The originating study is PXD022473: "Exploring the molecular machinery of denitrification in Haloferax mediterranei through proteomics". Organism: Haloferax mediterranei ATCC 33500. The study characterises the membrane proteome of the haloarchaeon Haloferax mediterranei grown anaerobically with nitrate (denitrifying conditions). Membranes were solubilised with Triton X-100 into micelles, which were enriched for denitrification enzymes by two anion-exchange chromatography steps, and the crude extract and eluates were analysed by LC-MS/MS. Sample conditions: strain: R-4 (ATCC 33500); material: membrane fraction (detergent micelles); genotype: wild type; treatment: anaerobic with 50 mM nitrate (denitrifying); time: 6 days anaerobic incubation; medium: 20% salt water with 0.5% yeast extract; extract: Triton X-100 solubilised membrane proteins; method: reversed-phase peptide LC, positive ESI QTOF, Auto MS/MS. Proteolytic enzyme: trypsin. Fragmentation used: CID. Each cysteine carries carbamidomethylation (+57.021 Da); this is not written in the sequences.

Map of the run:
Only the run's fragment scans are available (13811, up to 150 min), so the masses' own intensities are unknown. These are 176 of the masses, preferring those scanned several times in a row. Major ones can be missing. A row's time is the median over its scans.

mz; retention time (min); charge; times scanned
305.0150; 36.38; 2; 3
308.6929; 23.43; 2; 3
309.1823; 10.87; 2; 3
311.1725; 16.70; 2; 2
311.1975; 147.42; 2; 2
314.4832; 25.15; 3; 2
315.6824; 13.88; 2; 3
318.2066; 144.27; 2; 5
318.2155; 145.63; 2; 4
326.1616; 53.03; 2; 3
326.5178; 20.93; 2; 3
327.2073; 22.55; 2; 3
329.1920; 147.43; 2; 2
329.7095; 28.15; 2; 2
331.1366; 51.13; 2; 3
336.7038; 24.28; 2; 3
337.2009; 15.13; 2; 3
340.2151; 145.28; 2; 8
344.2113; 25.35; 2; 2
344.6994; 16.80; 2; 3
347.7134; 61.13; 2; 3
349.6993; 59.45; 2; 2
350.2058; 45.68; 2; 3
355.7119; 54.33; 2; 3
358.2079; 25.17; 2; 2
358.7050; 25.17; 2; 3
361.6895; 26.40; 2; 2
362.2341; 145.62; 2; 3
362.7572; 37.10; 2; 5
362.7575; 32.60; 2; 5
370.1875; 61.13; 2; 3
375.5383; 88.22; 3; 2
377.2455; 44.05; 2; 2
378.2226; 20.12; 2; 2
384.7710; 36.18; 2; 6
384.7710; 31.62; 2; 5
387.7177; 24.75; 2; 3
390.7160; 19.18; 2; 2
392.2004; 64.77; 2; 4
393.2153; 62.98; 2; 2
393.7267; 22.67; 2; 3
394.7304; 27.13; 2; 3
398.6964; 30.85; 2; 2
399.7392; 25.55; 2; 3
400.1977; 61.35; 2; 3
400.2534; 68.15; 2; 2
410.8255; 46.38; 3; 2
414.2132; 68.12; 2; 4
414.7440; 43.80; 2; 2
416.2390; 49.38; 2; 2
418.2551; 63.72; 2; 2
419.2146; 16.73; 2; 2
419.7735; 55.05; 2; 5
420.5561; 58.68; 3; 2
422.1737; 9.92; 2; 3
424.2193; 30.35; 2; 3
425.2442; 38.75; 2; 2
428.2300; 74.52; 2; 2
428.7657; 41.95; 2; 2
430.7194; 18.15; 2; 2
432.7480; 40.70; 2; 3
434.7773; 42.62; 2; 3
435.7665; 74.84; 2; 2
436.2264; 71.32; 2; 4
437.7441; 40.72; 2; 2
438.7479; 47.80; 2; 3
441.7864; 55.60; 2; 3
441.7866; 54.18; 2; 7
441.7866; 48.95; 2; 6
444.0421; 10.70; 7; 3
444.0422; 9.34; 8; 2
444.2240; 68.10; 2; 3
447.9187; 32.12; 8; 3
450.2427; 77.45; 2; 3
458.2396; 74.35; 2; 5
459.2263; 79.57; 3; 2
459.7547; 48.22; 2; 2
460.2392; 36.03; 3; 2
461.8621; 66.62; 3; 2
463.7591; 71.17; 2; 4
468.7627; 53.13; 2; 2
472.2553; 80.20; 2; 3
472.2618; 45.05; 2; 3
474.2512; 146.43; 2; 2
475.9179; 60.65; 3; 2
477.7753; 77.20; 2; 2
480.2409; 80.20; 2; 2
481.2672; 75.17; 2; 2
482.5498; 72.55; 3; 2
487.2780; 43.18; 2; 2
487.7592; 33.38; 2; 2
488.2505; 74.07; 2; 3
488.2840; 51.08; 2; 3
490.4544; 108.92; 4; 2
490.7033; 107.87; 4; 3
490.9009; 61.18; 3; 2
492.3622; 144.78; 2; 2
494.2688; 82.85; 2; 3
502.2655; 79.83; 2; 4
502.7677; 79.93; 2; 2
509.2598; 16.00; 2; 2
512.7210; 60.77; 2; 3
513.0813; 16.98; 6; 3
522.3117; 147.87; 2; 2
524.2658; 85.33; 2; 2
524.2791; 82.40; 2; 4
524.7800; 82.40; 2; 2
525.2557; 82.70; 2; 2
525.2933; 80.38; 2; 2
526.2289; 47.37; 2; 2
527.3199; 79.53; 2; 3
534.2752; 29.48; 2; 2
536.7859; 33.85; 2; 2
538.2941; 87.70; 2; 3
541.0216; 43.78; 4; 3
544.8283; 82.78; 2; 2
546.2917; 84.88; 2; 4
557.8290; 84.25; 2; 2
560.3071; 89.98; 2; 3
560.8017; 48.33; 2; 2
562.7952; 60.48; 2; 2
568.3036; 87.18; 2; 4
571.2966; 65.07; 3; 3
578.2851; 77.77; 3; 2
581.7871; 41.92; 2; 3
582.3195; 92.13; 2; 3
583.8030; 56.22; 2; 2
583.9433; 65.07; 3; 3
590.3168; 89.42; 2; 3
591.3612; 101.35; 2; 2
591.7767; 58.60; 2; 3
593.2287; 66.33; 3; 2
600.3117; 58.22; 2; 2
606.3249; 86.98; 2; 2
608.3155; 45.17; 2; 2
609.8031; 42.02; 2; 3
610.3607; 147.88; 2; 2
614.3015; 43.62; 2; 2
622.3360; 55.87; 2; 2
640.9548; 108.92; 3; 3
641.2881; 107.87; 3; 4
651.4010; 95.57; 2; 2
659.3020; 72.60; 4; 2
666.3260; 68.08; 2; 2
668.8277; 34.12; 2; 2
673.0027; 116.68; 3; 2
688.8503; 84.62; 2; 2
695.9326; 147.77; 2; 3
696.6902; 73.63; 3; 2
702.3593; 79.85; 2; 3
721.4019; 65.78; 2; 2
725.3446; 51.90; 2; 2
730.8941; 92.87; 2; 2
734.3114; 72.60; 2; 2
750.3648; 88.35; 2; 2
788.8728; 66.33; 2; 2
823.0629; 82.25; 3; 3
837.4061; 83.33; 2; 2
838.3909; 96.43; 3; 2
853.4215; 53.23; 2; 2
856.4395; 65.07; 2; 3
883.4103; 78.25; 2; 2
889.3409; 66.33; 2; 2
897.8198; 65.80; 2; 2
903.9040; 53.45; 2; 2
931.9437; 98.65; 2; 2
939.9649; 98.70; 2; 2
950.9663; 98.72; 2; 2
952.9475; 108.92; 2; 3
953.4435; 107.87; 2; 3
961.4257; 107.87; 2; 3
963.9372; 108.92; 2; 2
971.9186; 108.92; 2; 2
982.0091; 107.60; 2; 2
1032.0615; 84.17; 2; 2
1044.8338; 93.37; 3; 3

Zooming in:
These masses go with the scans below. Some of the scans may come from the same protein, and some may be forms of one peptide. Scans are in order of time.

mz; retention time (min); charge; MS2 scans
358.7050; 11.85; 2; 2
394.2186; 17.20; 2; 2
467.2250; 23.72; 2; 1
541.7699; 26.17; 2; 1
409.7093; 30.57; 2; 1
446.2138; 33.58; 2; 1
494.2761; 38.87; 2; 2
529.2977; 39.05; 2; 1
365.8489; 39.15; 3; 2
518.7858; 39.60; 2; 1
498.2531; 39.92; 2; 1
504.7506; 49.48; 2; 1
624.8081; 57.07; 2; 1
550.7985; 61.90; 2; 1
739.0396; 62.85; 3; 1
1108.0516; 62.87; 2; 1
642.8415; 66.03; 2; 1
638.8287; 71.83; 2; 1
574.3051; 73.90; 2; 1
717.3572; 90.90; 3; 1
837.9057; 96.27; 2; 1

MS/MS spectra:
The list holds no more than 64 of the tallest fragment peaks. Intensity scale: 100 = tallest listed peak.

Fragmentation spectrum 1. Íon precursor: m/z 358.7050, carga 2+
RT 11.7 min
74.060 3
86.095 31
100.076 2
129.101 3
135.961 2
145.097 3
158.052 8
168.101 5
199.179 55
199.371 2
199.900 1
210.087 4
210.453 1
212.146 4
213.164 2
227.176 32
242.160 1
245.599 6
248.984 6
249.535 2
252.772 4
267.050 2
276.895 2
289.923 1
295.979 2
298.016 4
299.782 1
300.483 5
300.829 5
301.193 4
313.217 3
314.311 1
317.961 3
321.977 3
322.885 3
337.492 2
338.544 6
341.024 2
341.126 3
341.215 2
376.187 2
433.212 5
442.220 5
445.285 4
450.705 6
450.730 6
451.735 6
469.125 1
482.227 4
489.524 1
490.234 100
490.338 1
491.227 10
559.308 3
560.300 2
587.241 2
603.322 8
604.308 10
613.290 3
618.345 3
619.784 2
Hits:
  ILGGGGSR: 0.95
Peak annotations:
imm. L/I 86.095
a2 199.179
b2 227.176
b4 341.215
y4 376.187
y5 433.212
y6 490.234
y7 603.322

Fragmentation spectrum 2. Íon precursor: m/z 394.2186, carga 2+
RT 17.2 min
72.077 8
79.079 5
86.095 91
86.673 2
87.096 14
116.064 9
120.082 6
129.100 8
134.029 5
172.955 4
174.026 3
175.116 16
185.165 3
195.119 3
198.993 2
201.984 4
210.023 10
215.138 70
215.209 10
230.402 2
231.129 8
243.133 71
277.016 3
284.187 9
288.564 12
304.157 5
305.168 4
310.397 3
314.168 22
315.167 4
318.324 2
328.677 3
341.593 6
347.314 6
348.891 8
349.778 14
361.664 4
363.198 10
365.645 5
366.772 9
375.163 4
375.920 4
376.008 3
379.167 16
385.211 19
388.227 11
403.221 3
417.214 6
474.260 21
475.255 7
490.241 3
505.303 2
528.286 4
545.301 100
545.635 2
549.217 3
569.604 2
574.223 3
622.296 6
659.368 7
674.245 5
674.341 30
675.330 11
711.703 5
Hits:
  IEAAVER: 0.99
Peak annotations:
imm. L/I 86.095
y1 175.116
a2 215.138
b2 243.133
y2 304.157
b3 314.168
y6-H2O 2+ 328.677
b4 385.211
y3 403.221
y4 474.260
y5-NH3 528.286
y5 545.301
y6 674.341

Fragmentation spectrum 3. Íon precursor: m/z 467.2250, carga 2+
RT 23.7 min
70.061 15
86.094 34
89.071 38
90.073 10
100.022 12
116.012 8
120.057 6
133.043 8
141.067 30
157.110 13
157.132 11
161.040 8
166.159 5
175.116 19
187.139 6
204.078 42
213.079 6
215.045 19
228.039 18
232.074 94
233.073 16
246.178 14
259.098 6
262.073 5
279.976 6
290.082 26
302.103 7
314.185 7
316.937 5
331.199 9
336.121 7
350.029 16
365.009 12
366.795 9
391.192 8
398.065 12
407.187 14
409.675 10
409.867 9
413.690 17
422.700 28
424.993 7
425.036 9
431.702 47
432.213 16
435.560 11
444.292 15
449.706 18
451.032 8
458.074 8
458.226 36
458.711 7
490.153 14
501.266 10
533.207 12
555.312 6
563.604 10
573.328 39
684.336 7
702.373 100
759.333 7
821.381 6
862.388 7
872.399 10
Hits:
  ACEELGVR: 0.99
Peak annotations:
imm. L/I 86.094
imm. C(cam) 133.043
y1 175.116
a2 204.078
b2 232.074
y3-NH3 314.185
y3 331.199
y7-H2O 2+ 422.700
y7 2+ 431.702
y4 444.292
precursor-H2O 2+ 458.226
precursor-NH3 2+ 458.711
b4 490.153
y5-H2O 555.312
y5 573.328
y6 702.373
b7 759.333
y7 862.388

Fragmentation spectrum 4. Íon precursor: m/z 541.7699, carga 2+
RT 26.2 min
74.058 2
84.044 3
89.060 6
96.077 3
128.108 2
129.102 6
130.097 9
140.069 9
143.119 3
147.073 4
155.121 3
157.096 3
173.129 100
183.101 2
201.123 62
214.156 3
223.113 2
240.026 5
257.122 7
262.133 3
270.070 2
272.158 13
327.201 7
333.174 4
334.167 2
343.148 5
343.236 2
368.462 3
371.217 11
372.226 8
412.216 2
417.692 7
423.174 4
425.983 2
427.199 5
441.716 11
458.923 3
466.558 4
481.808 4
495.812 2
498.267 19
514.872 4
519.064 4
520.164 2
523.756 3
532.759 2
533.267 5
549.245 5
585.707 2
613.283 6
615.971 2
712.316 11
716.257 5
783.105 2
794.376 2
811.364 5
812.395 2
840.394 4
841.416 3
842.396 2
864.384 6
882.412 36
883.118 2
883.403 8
Hits:
  TVAVYSEADK: 0.95
Peak annotations:
imm. E-H2O 84.044
y1-H2O 129.102
a2 173.129
b2 201.123
y2 262.133
b3 272.158
y3 333.174
y8 2+ 441.716
precursor-H2O 2+ 532.759
y5 549.245
y6 712.316
y7 811.364
y8 882.412

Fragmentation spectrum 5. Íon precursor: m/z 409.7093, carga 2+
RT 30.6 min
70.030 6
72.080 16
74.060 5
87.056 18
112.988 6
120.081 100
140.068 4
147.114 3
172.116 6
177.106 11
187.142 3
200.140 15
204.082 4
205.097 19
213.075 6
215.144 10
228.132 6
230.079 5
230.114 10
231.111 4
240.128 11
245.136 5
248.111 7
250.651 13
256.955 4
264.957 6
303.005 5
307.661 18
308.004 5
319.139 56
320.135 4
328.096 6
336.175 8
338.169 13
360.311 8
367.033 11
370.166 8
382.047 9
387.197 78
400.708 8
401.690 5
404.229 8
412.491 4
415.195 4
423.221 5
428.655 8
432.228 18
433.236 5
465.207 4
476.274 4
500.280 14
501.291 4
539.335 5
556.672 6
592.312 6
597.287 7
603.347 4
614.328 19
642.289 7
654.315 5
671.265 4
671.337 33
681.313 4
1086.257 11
Hits:
  FGNLPDR: 0.90
Peak annotations:
imm. N 87.056
imm. F 120.081
internal NL-CO 200.140
b2 205.097
internal NL 228.132
y5 2+ 307.661
b3 319.139
y6 2+ 336.175
y3-NH3 370.166
y3 387.197
precursor-H2O 2+ 400.708
a4 404.229
b4-NH3 415.195
b4 432.228
y4 500.280
y5 614.328
y6-NH3 654.315
y6 671.337

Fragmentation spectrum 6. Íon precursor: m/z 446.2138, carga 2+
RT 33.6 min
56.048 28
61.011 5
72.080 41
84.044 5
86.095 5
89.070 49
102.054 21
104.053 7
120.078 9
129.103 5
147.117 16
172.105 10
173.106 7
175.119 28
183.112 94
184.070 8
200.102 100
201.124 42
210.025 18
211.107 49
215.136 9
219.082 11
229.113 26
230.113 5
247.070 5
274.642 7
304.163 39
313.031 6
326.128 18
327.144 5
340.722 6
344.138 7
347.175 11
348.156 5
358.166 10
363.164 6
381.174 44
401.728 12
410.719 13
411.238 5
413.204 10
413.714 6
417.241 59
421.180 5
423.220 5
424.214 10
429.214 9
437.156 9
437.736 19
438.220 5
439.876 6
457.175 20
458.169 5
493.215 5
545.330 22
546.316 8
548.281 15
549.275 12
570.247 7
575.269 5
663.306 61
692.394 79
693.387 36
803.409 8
Hits:
  EVDMLER: 0.99
Peak annotations:
imm. V 72.080
imm. E-H2O 84.044
imm. L/I 86.095
a1 102.054
imm. M 104.053
y1 175.119
a2 201.124
b2-H2O 211.107
b2 229.113
y4 2+ 274.642
y2 304.163
b3-H2O 326.128
b3 344.138
y3 417.241
b4-H2O 457.175
y4 548.281
b5-H2O 570.247
y5 663.306

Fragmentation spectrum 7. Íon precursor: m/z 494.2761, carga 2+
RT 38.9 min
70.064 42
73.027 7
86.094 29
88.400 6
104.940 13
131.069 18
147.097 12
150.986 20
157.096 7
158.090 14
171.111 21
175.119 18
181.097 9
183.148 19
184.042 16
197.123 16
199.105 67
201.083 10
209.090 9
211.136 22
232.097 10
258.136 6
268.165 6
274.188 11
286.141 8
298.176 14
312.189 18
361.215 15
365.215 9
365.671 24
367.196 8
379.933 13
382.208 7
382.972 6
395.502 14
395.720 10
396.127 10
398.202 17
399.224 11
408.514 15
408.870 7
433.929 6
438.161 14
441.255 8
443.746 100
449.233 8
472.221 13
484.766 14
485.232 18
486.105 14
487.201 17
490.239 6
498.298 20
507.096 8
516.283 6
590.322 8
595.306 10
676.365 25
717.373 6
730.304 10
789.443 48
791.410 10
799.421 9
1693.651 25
Hits:
  TPLSVESVR: 0.99
Peak annotations:
imm. P 70.064
imm. L/I 86.094
y1-NH3 158.090
a2 171.111
y1 175.119
b2-H2O 181.097
b2 199.105
y2 274.188
internal PLS 298.176
b3 312.189
y3 361.215
b4 399.224
y8 2+ 443.746
b5 498.298
y6 676.365
y7 789.443

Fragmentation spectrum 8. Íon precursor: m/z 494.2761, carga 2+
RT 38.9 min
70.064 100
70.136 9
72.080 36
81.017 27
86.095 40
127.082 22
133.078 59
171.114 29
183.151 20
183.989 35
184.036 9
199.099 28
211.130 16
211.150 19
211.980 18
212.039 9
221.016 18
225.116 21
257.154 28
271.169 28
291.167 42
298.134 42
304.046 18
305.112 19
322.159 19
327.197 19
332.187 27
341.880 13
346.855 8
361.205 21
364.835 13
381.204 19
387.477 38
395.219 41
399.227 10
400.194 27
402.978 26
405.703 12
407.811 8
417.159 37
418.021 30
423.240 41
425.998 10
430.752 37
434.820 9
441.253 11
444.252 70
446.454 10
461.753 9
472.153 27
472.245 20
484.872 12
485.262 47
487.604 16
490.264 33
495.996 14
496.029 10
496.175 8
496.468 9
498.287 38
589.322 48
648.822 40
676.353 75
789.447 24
The same precursor as scan 7 and at about the same time. The peaks in common include scan 7's b4, b5, y6 and y7.
Hits:
  TPLSVESVR: 0.90
Peak annotations:
imm. P 70.064
imm. V 72.080
imm. L/I 86.095
a2 171.114
y2-NH3 257.154
b4-H2O 381.204
y7 2+ 395.219
b4 399.227
y4-H2O 472.245
precursor-H2O 2+ 485.262
y4 490.264
b5 498.287
y5 589.322
y6 676.353
y7 789.447

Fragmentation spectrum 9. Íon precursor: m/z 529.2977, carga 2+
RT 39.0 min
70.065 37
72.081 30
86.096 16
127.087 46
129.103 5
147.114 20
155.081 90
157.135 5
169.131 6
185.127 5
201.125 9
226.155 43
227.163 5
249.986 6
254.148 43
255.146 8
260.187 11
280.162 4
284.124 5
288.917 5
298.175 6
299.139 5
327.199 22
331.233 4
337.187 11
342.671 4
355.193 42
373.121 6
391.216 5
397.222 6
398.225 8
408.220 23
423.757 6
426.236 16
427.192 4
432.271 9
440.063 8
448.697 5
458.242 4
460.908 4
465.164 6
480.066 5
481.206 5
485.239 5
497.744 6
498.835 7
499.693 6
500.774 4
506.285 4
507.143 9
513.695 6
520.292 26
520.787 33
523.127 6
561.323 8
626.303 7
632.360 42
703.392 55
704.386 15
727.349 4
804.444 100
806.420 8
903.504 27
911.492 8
Hits:
  GPVTAAETAIK: 0.99
Peak annotations:
imm. P 70.065
imm. V 72.081
imm. L/I 86.096
a2 127.087
y1-H2O 129.103
y1 147.114
b2 155.081
internal AI 185.127
internal VT 201.125
a3 226.155
b3 254.148
internal PVT-H2O 280.162
internal PVT 298.175
a4 327.199
y3 331.233
b4-H2O 337.187
b4 355.193
b5-H2O 408.220
b5 426.236
precursor-H2O 2+ 520.292
precursor-NH3 2+ 520.787
y5 561.323
b7 626.303
y6 632.360
y7 703.392
b8 727.349
y8 804.444
y9 903.504
b10 911.492

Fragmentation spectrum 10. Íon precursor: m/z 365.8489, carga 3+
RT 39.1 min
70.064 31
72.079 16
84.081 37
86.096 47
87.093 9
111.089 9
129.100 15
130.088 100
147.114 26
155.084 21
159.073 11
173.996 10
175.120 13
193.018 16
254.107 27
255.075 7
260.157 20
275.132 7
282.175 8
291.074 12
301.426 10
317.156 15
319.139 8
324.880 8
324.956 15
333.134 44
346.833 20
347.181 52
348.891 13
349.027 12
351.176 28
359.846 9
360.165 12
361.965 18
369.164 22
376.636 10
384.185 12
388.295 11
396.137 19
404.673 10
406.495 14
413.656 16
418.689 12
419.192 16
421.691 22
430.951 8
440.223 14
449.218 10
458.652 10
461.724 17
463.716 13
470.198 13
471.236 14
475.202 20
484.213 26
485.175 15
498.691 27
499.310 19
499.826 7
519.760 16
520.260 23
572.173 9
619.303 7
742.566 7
Hits: unidentified

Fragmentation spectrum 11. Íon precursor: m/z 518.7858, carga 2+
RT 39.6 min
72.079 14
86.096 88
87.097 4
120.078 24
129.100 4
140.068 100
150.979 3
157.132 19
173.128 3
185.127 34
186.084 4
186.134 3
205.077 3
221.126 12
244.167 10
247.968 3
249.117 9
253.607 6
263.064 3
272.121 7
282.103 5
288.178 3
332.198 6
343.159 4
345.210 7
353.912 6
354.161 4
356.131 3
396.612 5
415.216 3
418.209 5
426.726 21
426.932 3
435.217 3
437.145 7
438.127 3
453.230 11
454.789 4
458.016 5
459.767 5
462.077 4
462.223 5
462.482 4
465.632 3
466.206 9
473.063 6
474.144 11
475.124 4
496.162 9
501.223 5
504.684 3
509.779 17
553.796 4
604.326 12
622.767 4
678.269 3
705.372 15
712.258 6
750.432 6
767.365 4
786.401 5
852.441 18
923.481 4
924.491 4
Hits:
  LAFTSTATPK: 0.99
Peak annotations:
imm. L/I 86.096
imm. F 120.078
y1-H2O 129.100
a2 157.132
b2 185.127
y2 244.167
b3 332.198
y3 345.210
y8-NH3 2+ 418.209
y8 2+ 426.726
y9-H2O 2+ 453.230
precursor-H2O 2+ 509.779
y6 604.326
y7 705.372
y8 852.441
y9 923.481
y9 13C 924.491

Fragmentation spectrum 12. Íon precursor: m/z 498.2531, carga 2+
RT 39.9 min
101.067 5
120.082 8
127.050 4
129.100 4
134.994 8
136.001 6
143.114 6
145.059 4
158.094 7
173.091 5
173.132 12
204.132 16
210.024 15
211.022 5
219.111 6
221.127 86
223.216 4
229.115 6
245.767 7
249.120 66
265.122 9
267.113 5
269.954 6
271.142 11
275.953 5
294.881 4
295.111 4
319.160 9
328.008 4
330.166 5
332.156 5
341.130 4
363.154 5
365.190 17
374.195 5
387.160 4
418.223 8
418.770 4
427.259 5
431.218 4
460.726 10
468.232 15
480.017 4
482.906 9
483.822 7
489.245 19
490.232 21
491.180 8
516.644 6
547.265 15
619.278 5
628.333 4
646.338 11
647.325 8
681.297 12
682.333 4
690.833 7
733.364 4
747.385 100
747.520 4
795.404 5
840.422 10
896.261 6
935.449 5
Hits:
  TFTVEVN(+0.98)GK: 0.99
Peak annotations:
imm. F 120.082
y1-H2O 129.100
y2 204.132
a2 221.127
internal VE 229.115
b2 249.120
y3 319.160
internal TVE 330.166
b3-H2O 332.156
y7-H2O 2+ 365.190
y7 2+ 374.195
y4 418.223
b4-H2O 431.218
precursor-H2O 2+ 489.245
y5 547.265
y6-H2O 628.333
y6 646.338
y7 747.385

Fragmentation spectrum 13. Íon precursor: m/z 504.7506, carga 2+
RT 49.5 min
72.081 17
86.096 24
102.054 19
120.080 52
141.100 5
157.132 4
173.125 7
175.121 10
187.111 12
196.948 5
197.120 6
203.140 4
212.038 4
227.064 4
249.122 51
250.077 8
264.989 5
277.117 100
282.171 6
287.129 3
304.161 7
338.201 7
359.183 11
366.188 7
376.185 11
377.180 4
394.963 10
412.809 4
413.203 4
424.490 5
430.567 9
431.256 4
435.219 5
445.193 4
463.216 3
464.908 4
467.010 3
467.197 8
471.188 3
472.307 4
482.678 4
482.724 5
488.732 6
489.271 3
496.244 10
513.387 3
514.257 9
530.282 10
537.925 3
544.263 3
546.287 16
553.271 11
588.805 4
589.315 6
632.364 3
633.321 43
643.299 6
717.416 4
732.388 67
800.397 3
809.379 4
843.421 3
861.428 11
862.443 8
Hits:
  FEVSLEER: 0.99
Peak annotations:
imm. V 72.081
imm. L/I 86.096
imm. E 102.054
imm. F 120.080
y1 175.121
a2 249.122
b2 277.117
y2 304.161
b3 376.185
b4 463.216
precursor-NH3 2+ 496.244
y4 546.287
y5 633.321
y6 732.388
y7-H2O 843.421
y7 861.428

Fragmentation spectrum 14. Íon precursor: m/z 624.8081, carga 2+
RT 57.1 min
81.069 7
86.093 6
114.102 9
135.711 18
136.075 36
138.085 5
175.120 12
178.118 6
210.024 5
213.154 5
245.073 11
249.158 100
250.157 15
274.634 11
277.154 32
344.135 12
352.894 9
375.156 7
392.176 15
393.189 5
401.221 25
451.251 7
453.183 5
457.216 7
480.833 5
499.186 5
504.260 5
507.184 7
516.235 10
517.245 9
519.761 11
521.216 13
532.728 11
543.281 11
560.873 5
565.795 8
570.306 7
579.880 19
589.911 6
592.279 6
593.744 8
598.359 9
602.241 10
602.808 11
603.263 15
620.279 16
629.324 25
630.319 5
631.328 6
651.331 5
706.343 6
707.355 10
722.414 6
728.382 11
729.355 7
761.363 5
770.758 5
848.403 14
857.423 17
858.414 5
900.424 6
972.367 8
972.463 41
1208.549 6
Hits:
  YLDEVLDPER: 0.99
Peak annotations:
imm. Y 136.075
y1 175.120
a2 249.158
b2 277.154
b3 392.176
y3 401.221
y4 516.235
b4 521.216
y9 2+ 543.281
y5 629.324
y6 728.382
b7 848.403
y7 857.423
y8 972.463

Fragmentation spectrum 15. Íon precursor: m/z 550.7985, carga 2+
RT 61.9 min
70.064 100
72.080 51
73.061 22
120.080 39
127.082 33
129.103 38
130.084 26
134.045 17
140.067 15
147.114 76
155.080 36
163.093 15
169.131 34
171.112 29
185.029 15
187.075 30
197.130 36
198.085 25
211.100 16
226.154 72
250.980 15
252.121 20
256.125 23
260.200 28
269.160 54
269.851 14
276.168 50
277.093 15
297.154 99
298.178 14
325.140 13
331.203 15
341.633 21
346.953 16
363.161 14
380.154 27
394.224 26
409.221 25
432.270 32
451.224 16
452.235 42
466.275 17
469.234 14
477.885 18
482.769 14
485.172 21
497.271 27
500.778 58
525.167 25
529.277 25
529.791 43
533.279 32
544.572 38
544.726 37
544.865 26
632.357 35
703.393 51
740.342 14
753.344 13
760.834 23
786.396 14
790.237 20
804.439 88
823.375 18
Against scan 9, this peptide measures about 43.00 Da heavier. Recurring here: that scan's y1, y6, y7 and y8. Moved by the same mass: scan 9's b2 to 198.085, b3 to 297.154, b5 to 469.234.
Hits:
  (+43.01)-GPVTAAETAIK: 0.85
Peak annotations:
imm. P 70.064
imm. V 72.080
y1-H2O 129.103
y1-NH3 130.084
y1 147.114
b2 198.085
y2 260.200
a3 269.160
b3 297.154
y4 432.270
b5-H2O 451.224
b5 469.234
y10 2+ 500.778
y6 632.357
y7 703.393
y8 804.439
b9-H2O 823.375

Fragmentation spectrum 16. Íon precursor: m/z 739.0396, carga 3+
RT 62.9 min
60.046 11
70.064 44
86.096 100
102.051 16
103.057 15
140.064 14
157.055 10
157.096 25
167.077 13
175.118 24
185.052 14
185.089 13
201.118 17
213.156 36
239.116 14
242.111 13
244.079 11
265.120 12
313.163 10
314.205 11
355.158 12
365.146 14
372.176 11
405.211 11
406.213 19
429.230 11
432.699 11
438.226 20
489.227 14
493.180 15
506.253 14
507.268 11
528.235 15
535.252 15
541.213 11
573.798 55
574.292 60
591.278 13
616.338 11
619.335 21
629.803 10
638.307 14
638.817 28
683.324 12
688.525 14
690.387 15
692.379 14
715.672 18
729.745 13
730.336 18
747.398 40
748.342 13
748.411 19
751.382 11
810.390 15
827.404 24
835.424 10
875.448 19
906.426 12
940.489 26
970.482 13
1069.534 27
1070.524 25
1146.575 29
Hits:
  VLEEENLIEPSSQGAITTER: 0.99
Peak annotations:
imm. P 70.064
imm. L/I 86.096
internal PS-CO 157.096
y1 175.118
internal PS 185.089
b2 213.156
a3 314.205
internal LEE 372.176
y3 405.211
y8-H2O 2+ 429.230
y8 2+ 438.226
y4-NH3 489.227
y4 506.253
internal PSSQGA 528.235
y11 2+ 573.798
y5 619.335
y12-NH3 2+ 629.803
y12 2+ 638.307
y6 690.387
y7 747.398
y14 2+ 751.382
b7-NH3 810.390
b7 827.404
y8 875.448
b8 940.489
b9 1069.534
y11 1146.575

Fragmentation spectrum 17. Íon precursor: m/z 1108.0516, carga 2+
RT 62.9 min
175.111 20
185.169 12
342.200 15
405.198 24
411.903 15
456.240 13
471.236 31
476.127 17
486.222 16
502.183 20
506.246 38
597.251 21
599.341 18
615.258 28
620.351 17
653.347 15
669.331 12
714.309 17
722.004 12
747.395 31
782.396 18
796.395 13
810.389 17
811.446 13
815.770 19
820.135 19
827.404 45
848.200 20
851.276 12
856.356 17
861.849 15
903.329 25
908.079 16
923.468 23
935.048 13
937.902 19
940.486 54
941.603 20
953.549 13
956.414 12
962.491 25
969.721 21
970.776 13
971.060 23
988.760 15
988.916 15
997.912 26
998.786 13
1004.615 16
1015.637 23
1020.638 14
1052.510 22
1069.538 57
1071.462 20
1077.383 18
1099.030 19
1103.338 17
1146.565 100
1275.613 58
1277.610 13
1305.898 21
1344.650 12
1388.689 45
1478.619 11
Same neutral mass as scan 16, in a different charge state and at about the same time. Recurring here: scan 16's b7, b8, b9, y4, y7 and y11.
Hits:
  VLEEENLIEPSSQGAITTER: 0.90
Peak annotations:
b3 342.200
b4 471.236
y4 506.246
y7 747.395
b7-NH3 810.389
b7 827.404
b8-NH3 923.468
b8 940.486
y9 962.491
b9-NH3 1052.510
b9 1069.538
precursor-H2O 2+ 1099.030
y11 1146.565
y12 1275.613
y13 1388.689

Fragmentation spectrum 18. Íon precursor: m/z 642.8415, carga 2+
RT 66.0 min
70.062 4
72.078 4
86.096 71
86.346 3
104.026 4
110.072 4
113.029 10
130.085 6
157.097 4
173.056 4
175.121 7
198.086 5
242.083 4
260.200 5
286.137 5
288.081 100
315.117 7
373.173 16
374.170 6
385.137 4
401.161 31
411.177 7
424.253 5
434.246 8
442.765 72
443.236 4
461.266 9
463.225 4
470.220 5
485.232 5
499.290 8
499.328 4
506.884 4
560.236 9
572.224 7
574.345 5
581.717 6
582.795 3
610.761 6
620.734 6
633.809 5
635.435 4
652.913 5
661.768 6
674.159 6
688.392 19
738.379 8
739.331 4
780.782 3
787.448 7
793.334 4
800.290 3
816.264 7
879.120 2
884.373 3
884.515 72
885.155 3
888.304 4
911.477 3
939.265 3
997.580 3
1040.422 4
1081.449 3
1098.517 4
Hits:
  DGDLPVNLSGGLK: 0.99
Peak annotations:
imm. P 70.062
imm. V 72.078
imm. L/I 86.096
y1-NH3 130.085
b2 173.056
y2 260.200
internal GDL 286.137
b3 288.081
a4 373.173
b4 401.161
internal LPVN 424.253
y9-NH3 2+ 434.246
y9 2+ 442.765
y5 461.266
y6 574.345
y7 688.392
y8 787.448
y9 884.515
y10 997.580

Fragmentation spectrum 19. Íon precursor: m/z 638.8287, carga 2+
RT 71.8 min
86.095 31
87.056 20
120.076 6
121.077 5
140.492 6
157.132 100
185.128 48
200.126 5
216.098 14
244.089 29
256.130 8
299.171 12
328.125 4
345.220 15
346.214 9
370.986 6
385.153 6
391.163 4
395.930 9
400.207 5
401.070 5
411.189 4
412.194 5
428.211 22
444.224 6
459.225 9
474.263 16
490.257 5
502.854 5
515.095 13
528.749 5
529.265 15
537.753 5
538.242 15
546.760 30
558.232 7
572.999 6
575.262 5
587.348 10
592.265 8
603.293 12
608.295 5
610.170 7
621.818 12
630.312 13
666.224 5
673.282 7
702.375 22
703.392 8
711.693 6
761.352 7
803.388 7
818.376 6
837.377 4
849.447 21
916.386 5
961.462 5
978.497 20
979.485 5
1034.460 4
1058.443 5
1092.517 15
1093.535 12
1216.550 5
Hits:
  ALNEFDIEGLR: 0.99
Peak annotations:
imm. L/I 86.095
imm. N 87.056
a2 157.132
b2 185.128
internal NE-CO 216.098
internal NE 244.089
b3 299.171
y3 345.220
b4-NH3 411.189
b4 428.211
y4 474.263
y9-H2O 2+ 537.753
y9 2+ 546.760
y5 587.348
precursor-NH3 2+ 630.312
b6-NH3 673.282
y6 702.375
b7 803.388
y7 849.447
y8-NH3 961.462
y8 978.497
y9 1092.517

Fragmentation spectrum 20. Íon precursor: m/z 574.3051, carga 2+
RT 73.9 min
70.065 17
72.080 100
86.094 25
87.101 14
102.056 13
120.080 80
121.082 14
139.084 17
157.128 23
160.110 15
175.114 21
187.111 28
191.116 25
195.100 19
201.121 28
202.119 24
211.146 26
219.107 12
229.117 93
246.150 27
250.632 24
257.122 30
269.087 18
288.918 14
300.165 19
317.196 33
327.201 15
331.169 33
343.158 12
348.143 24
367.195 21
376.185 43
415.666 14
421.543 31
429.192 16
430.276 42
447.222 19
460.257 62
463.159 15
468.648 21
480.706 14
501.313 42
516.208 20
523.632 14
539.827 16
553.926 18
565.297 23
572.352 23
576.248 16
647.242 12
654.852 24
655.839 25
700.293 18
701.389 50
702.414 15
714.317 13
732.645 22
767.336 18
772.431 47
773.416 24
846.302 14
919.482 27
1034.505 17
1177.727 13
Hits:
  DLFAEAALAAR: 0.99
Peak annotations:
imm. L/I 86.094
imm. E 102.056
imm. F 120.080
imm. F 13C 121.082
a2 201.121
b2 229.117
y3-NH3 300.165
y3 317.196
internal AALA 327.201
internal AEAA 343.158
b3 376.185
y4 430.276
b4 447.222
y9 2+ 460.257
y5 501.313
precursor-H2O 2+ 565.297
y6 572.352
y7 701.389
y8 772.431
y9 919.482

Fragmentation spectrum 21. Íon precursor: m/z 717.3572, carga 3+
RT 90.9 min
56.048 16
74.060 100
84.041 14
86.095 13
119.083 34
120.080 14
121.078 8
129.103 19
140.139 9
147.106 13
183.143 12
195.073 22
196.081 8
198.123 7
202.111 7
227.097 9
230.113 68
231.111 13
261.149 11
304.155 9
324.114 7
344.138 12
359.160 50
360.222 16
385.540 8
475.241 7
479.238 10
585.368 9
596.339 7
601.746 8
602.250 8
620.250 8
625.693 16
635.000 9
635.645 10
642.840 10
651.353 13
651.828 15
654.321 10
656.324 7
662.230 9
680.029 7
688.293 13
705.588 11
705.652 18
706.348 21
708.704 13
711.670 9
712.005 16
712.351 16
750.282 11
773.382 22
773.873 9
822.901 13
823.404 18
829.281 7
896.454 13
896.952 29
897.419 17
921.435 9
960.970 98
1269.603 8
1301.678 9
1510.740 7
Hits:
  TQEFVDELDDKLDEIVNK: 0.90
Peak annotations:
y1 2+ 74.060
imm. L/I 86.095
imm. F 120.080
y1-H2O 129.103
b2 230.113
b3 359.160
y3 360.222
y11-NH3 2+ 642.840
y11 2+ 651.353
precursor-NH3 3+ 711.670
precursor-NH3 3+ 13C 712.005
y13 2+ 773.382
y15 2+ 896.454
y16 2+ 960.970
y11 1301.678

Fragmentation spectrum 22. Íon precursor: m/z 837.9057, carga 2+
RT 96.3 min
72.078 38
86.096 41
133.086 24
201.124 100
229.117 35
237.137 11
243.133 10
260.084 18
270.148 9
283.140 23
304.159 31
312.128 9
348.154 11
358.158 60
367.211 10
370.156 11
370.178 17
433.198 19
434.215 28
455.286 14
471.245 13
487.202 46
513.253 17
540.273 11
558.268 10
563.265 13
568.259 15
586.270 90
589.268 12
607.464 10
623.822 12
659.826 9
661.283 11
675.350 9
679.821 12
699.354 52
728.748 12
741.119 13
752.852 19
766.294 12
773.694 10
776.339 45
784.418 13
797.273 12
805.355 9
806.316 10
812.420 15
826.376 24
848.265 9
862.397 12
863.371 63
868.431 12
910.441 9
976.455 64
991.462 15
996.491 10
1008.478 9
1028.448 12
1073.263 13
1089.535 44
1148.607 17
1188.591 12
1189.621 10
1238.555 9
Hits:
  DIEEVIISDLDEER: 0.99
Peak annotations:
imm. L/I 86.096
a2 201.124
b2 229.117
internal IE 243.133
y2 304.159
b3 358.158
y3 433.198
internal EVII 455.286
internal IEEV 471.245
b4 487.202
b5-H2O 568.259
b5 586.270
b6 699.354
y6 776.339
y7 863.371
y8 976.455
b9-H2O 996.491
y9 1089.535

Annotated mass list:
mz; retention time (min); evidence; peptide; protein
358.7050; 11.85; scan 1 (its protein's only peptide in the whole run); ILGGGGSR; DUF552 domain-containing protein (I3R1I4) (rests on one peptide)
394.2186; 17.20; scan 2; IEAAVER; pccA
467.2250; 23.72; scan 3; ACEELGVR; pccA
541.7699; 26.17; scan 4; TVAVYSEADK; pccA
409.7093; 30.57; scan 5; FGNLPDR; paaJ
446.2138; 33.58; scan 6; EVDMLER; Transcriptional regulator (I3R3P7)
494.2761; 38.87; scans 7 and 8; TPLSVESVR; Lipoprotein (I3R3U2)
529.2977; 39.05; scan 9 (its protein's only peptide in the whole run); GPVTAAETAIK; Uncharacterized protein (I3R9Z8) (rests on one peptide)
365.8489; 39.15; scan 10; unassigned; -
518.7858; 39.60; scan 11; LAFTSTATPK; Lipoprotein (I3R3U2)
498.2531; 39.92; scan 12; TFTVEVN(+0.98)GK; pccA
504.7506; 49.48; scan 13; FEVSLEER; pccA
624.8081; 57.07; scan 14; YLDEVLDPER; pccA
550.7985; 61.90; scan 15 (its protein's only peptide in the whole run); (+43.01)-GPVTAAETAIK; Uncharacterized protein (I3R9Z8) (rests on one peptide)
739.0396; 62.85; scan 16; VLEEENLIEPSSQGAITTER; Transcriptional regulator (I3R3P7)
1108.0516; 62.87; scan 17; VLEEENLIEPSSQGAITTER; Transcriptional regulator (I3R3P7)
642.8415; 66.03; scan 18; DGDLPVNLSGGLK; paaJ
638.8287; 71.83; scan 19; ALNEFDIEGLR; pccA
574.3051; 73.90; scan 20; DLFAEAALAAR; paaJ
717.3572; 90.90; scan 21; TQEFVDELDDKLDEIVNK; Transcriptional regulator (I3R3P7)
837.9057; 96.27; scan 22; DIEEVIISDLDEER; ocd1

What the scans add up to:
- Scans 2, 3, 4, 12, 13, 14 and 19: 7 peptides of Propionyl-CoA carboxylase, biotin carboxylase and biotin-carboxyl carrier subunit (pccA, I3R7G3). These scans cover residues 20-37, 405-415, 439-455, 474-482 and 484-491 of its 601 residues.
- Scans 5, 18 and 20: 3 peptides of Acetyl-CoA C-acyltransferase (paaJ, I3R2R7). These scans cover residues 14-20, 24-34 and 318-330 of its 388 residues.
- Scans 6, 16, 17 and 21: 3 peptides of Transcriptional regulator (HFX_1141, I3R3P7). These scans cover residues 8-14 and 50-87 of its 101 residues.
- Scans 7, 8 and 11: 2 peptides of Lipoprotein (HFX_1189, I3R3U2). These scans cover residues 82-90 and 132-141 of its 252 residues.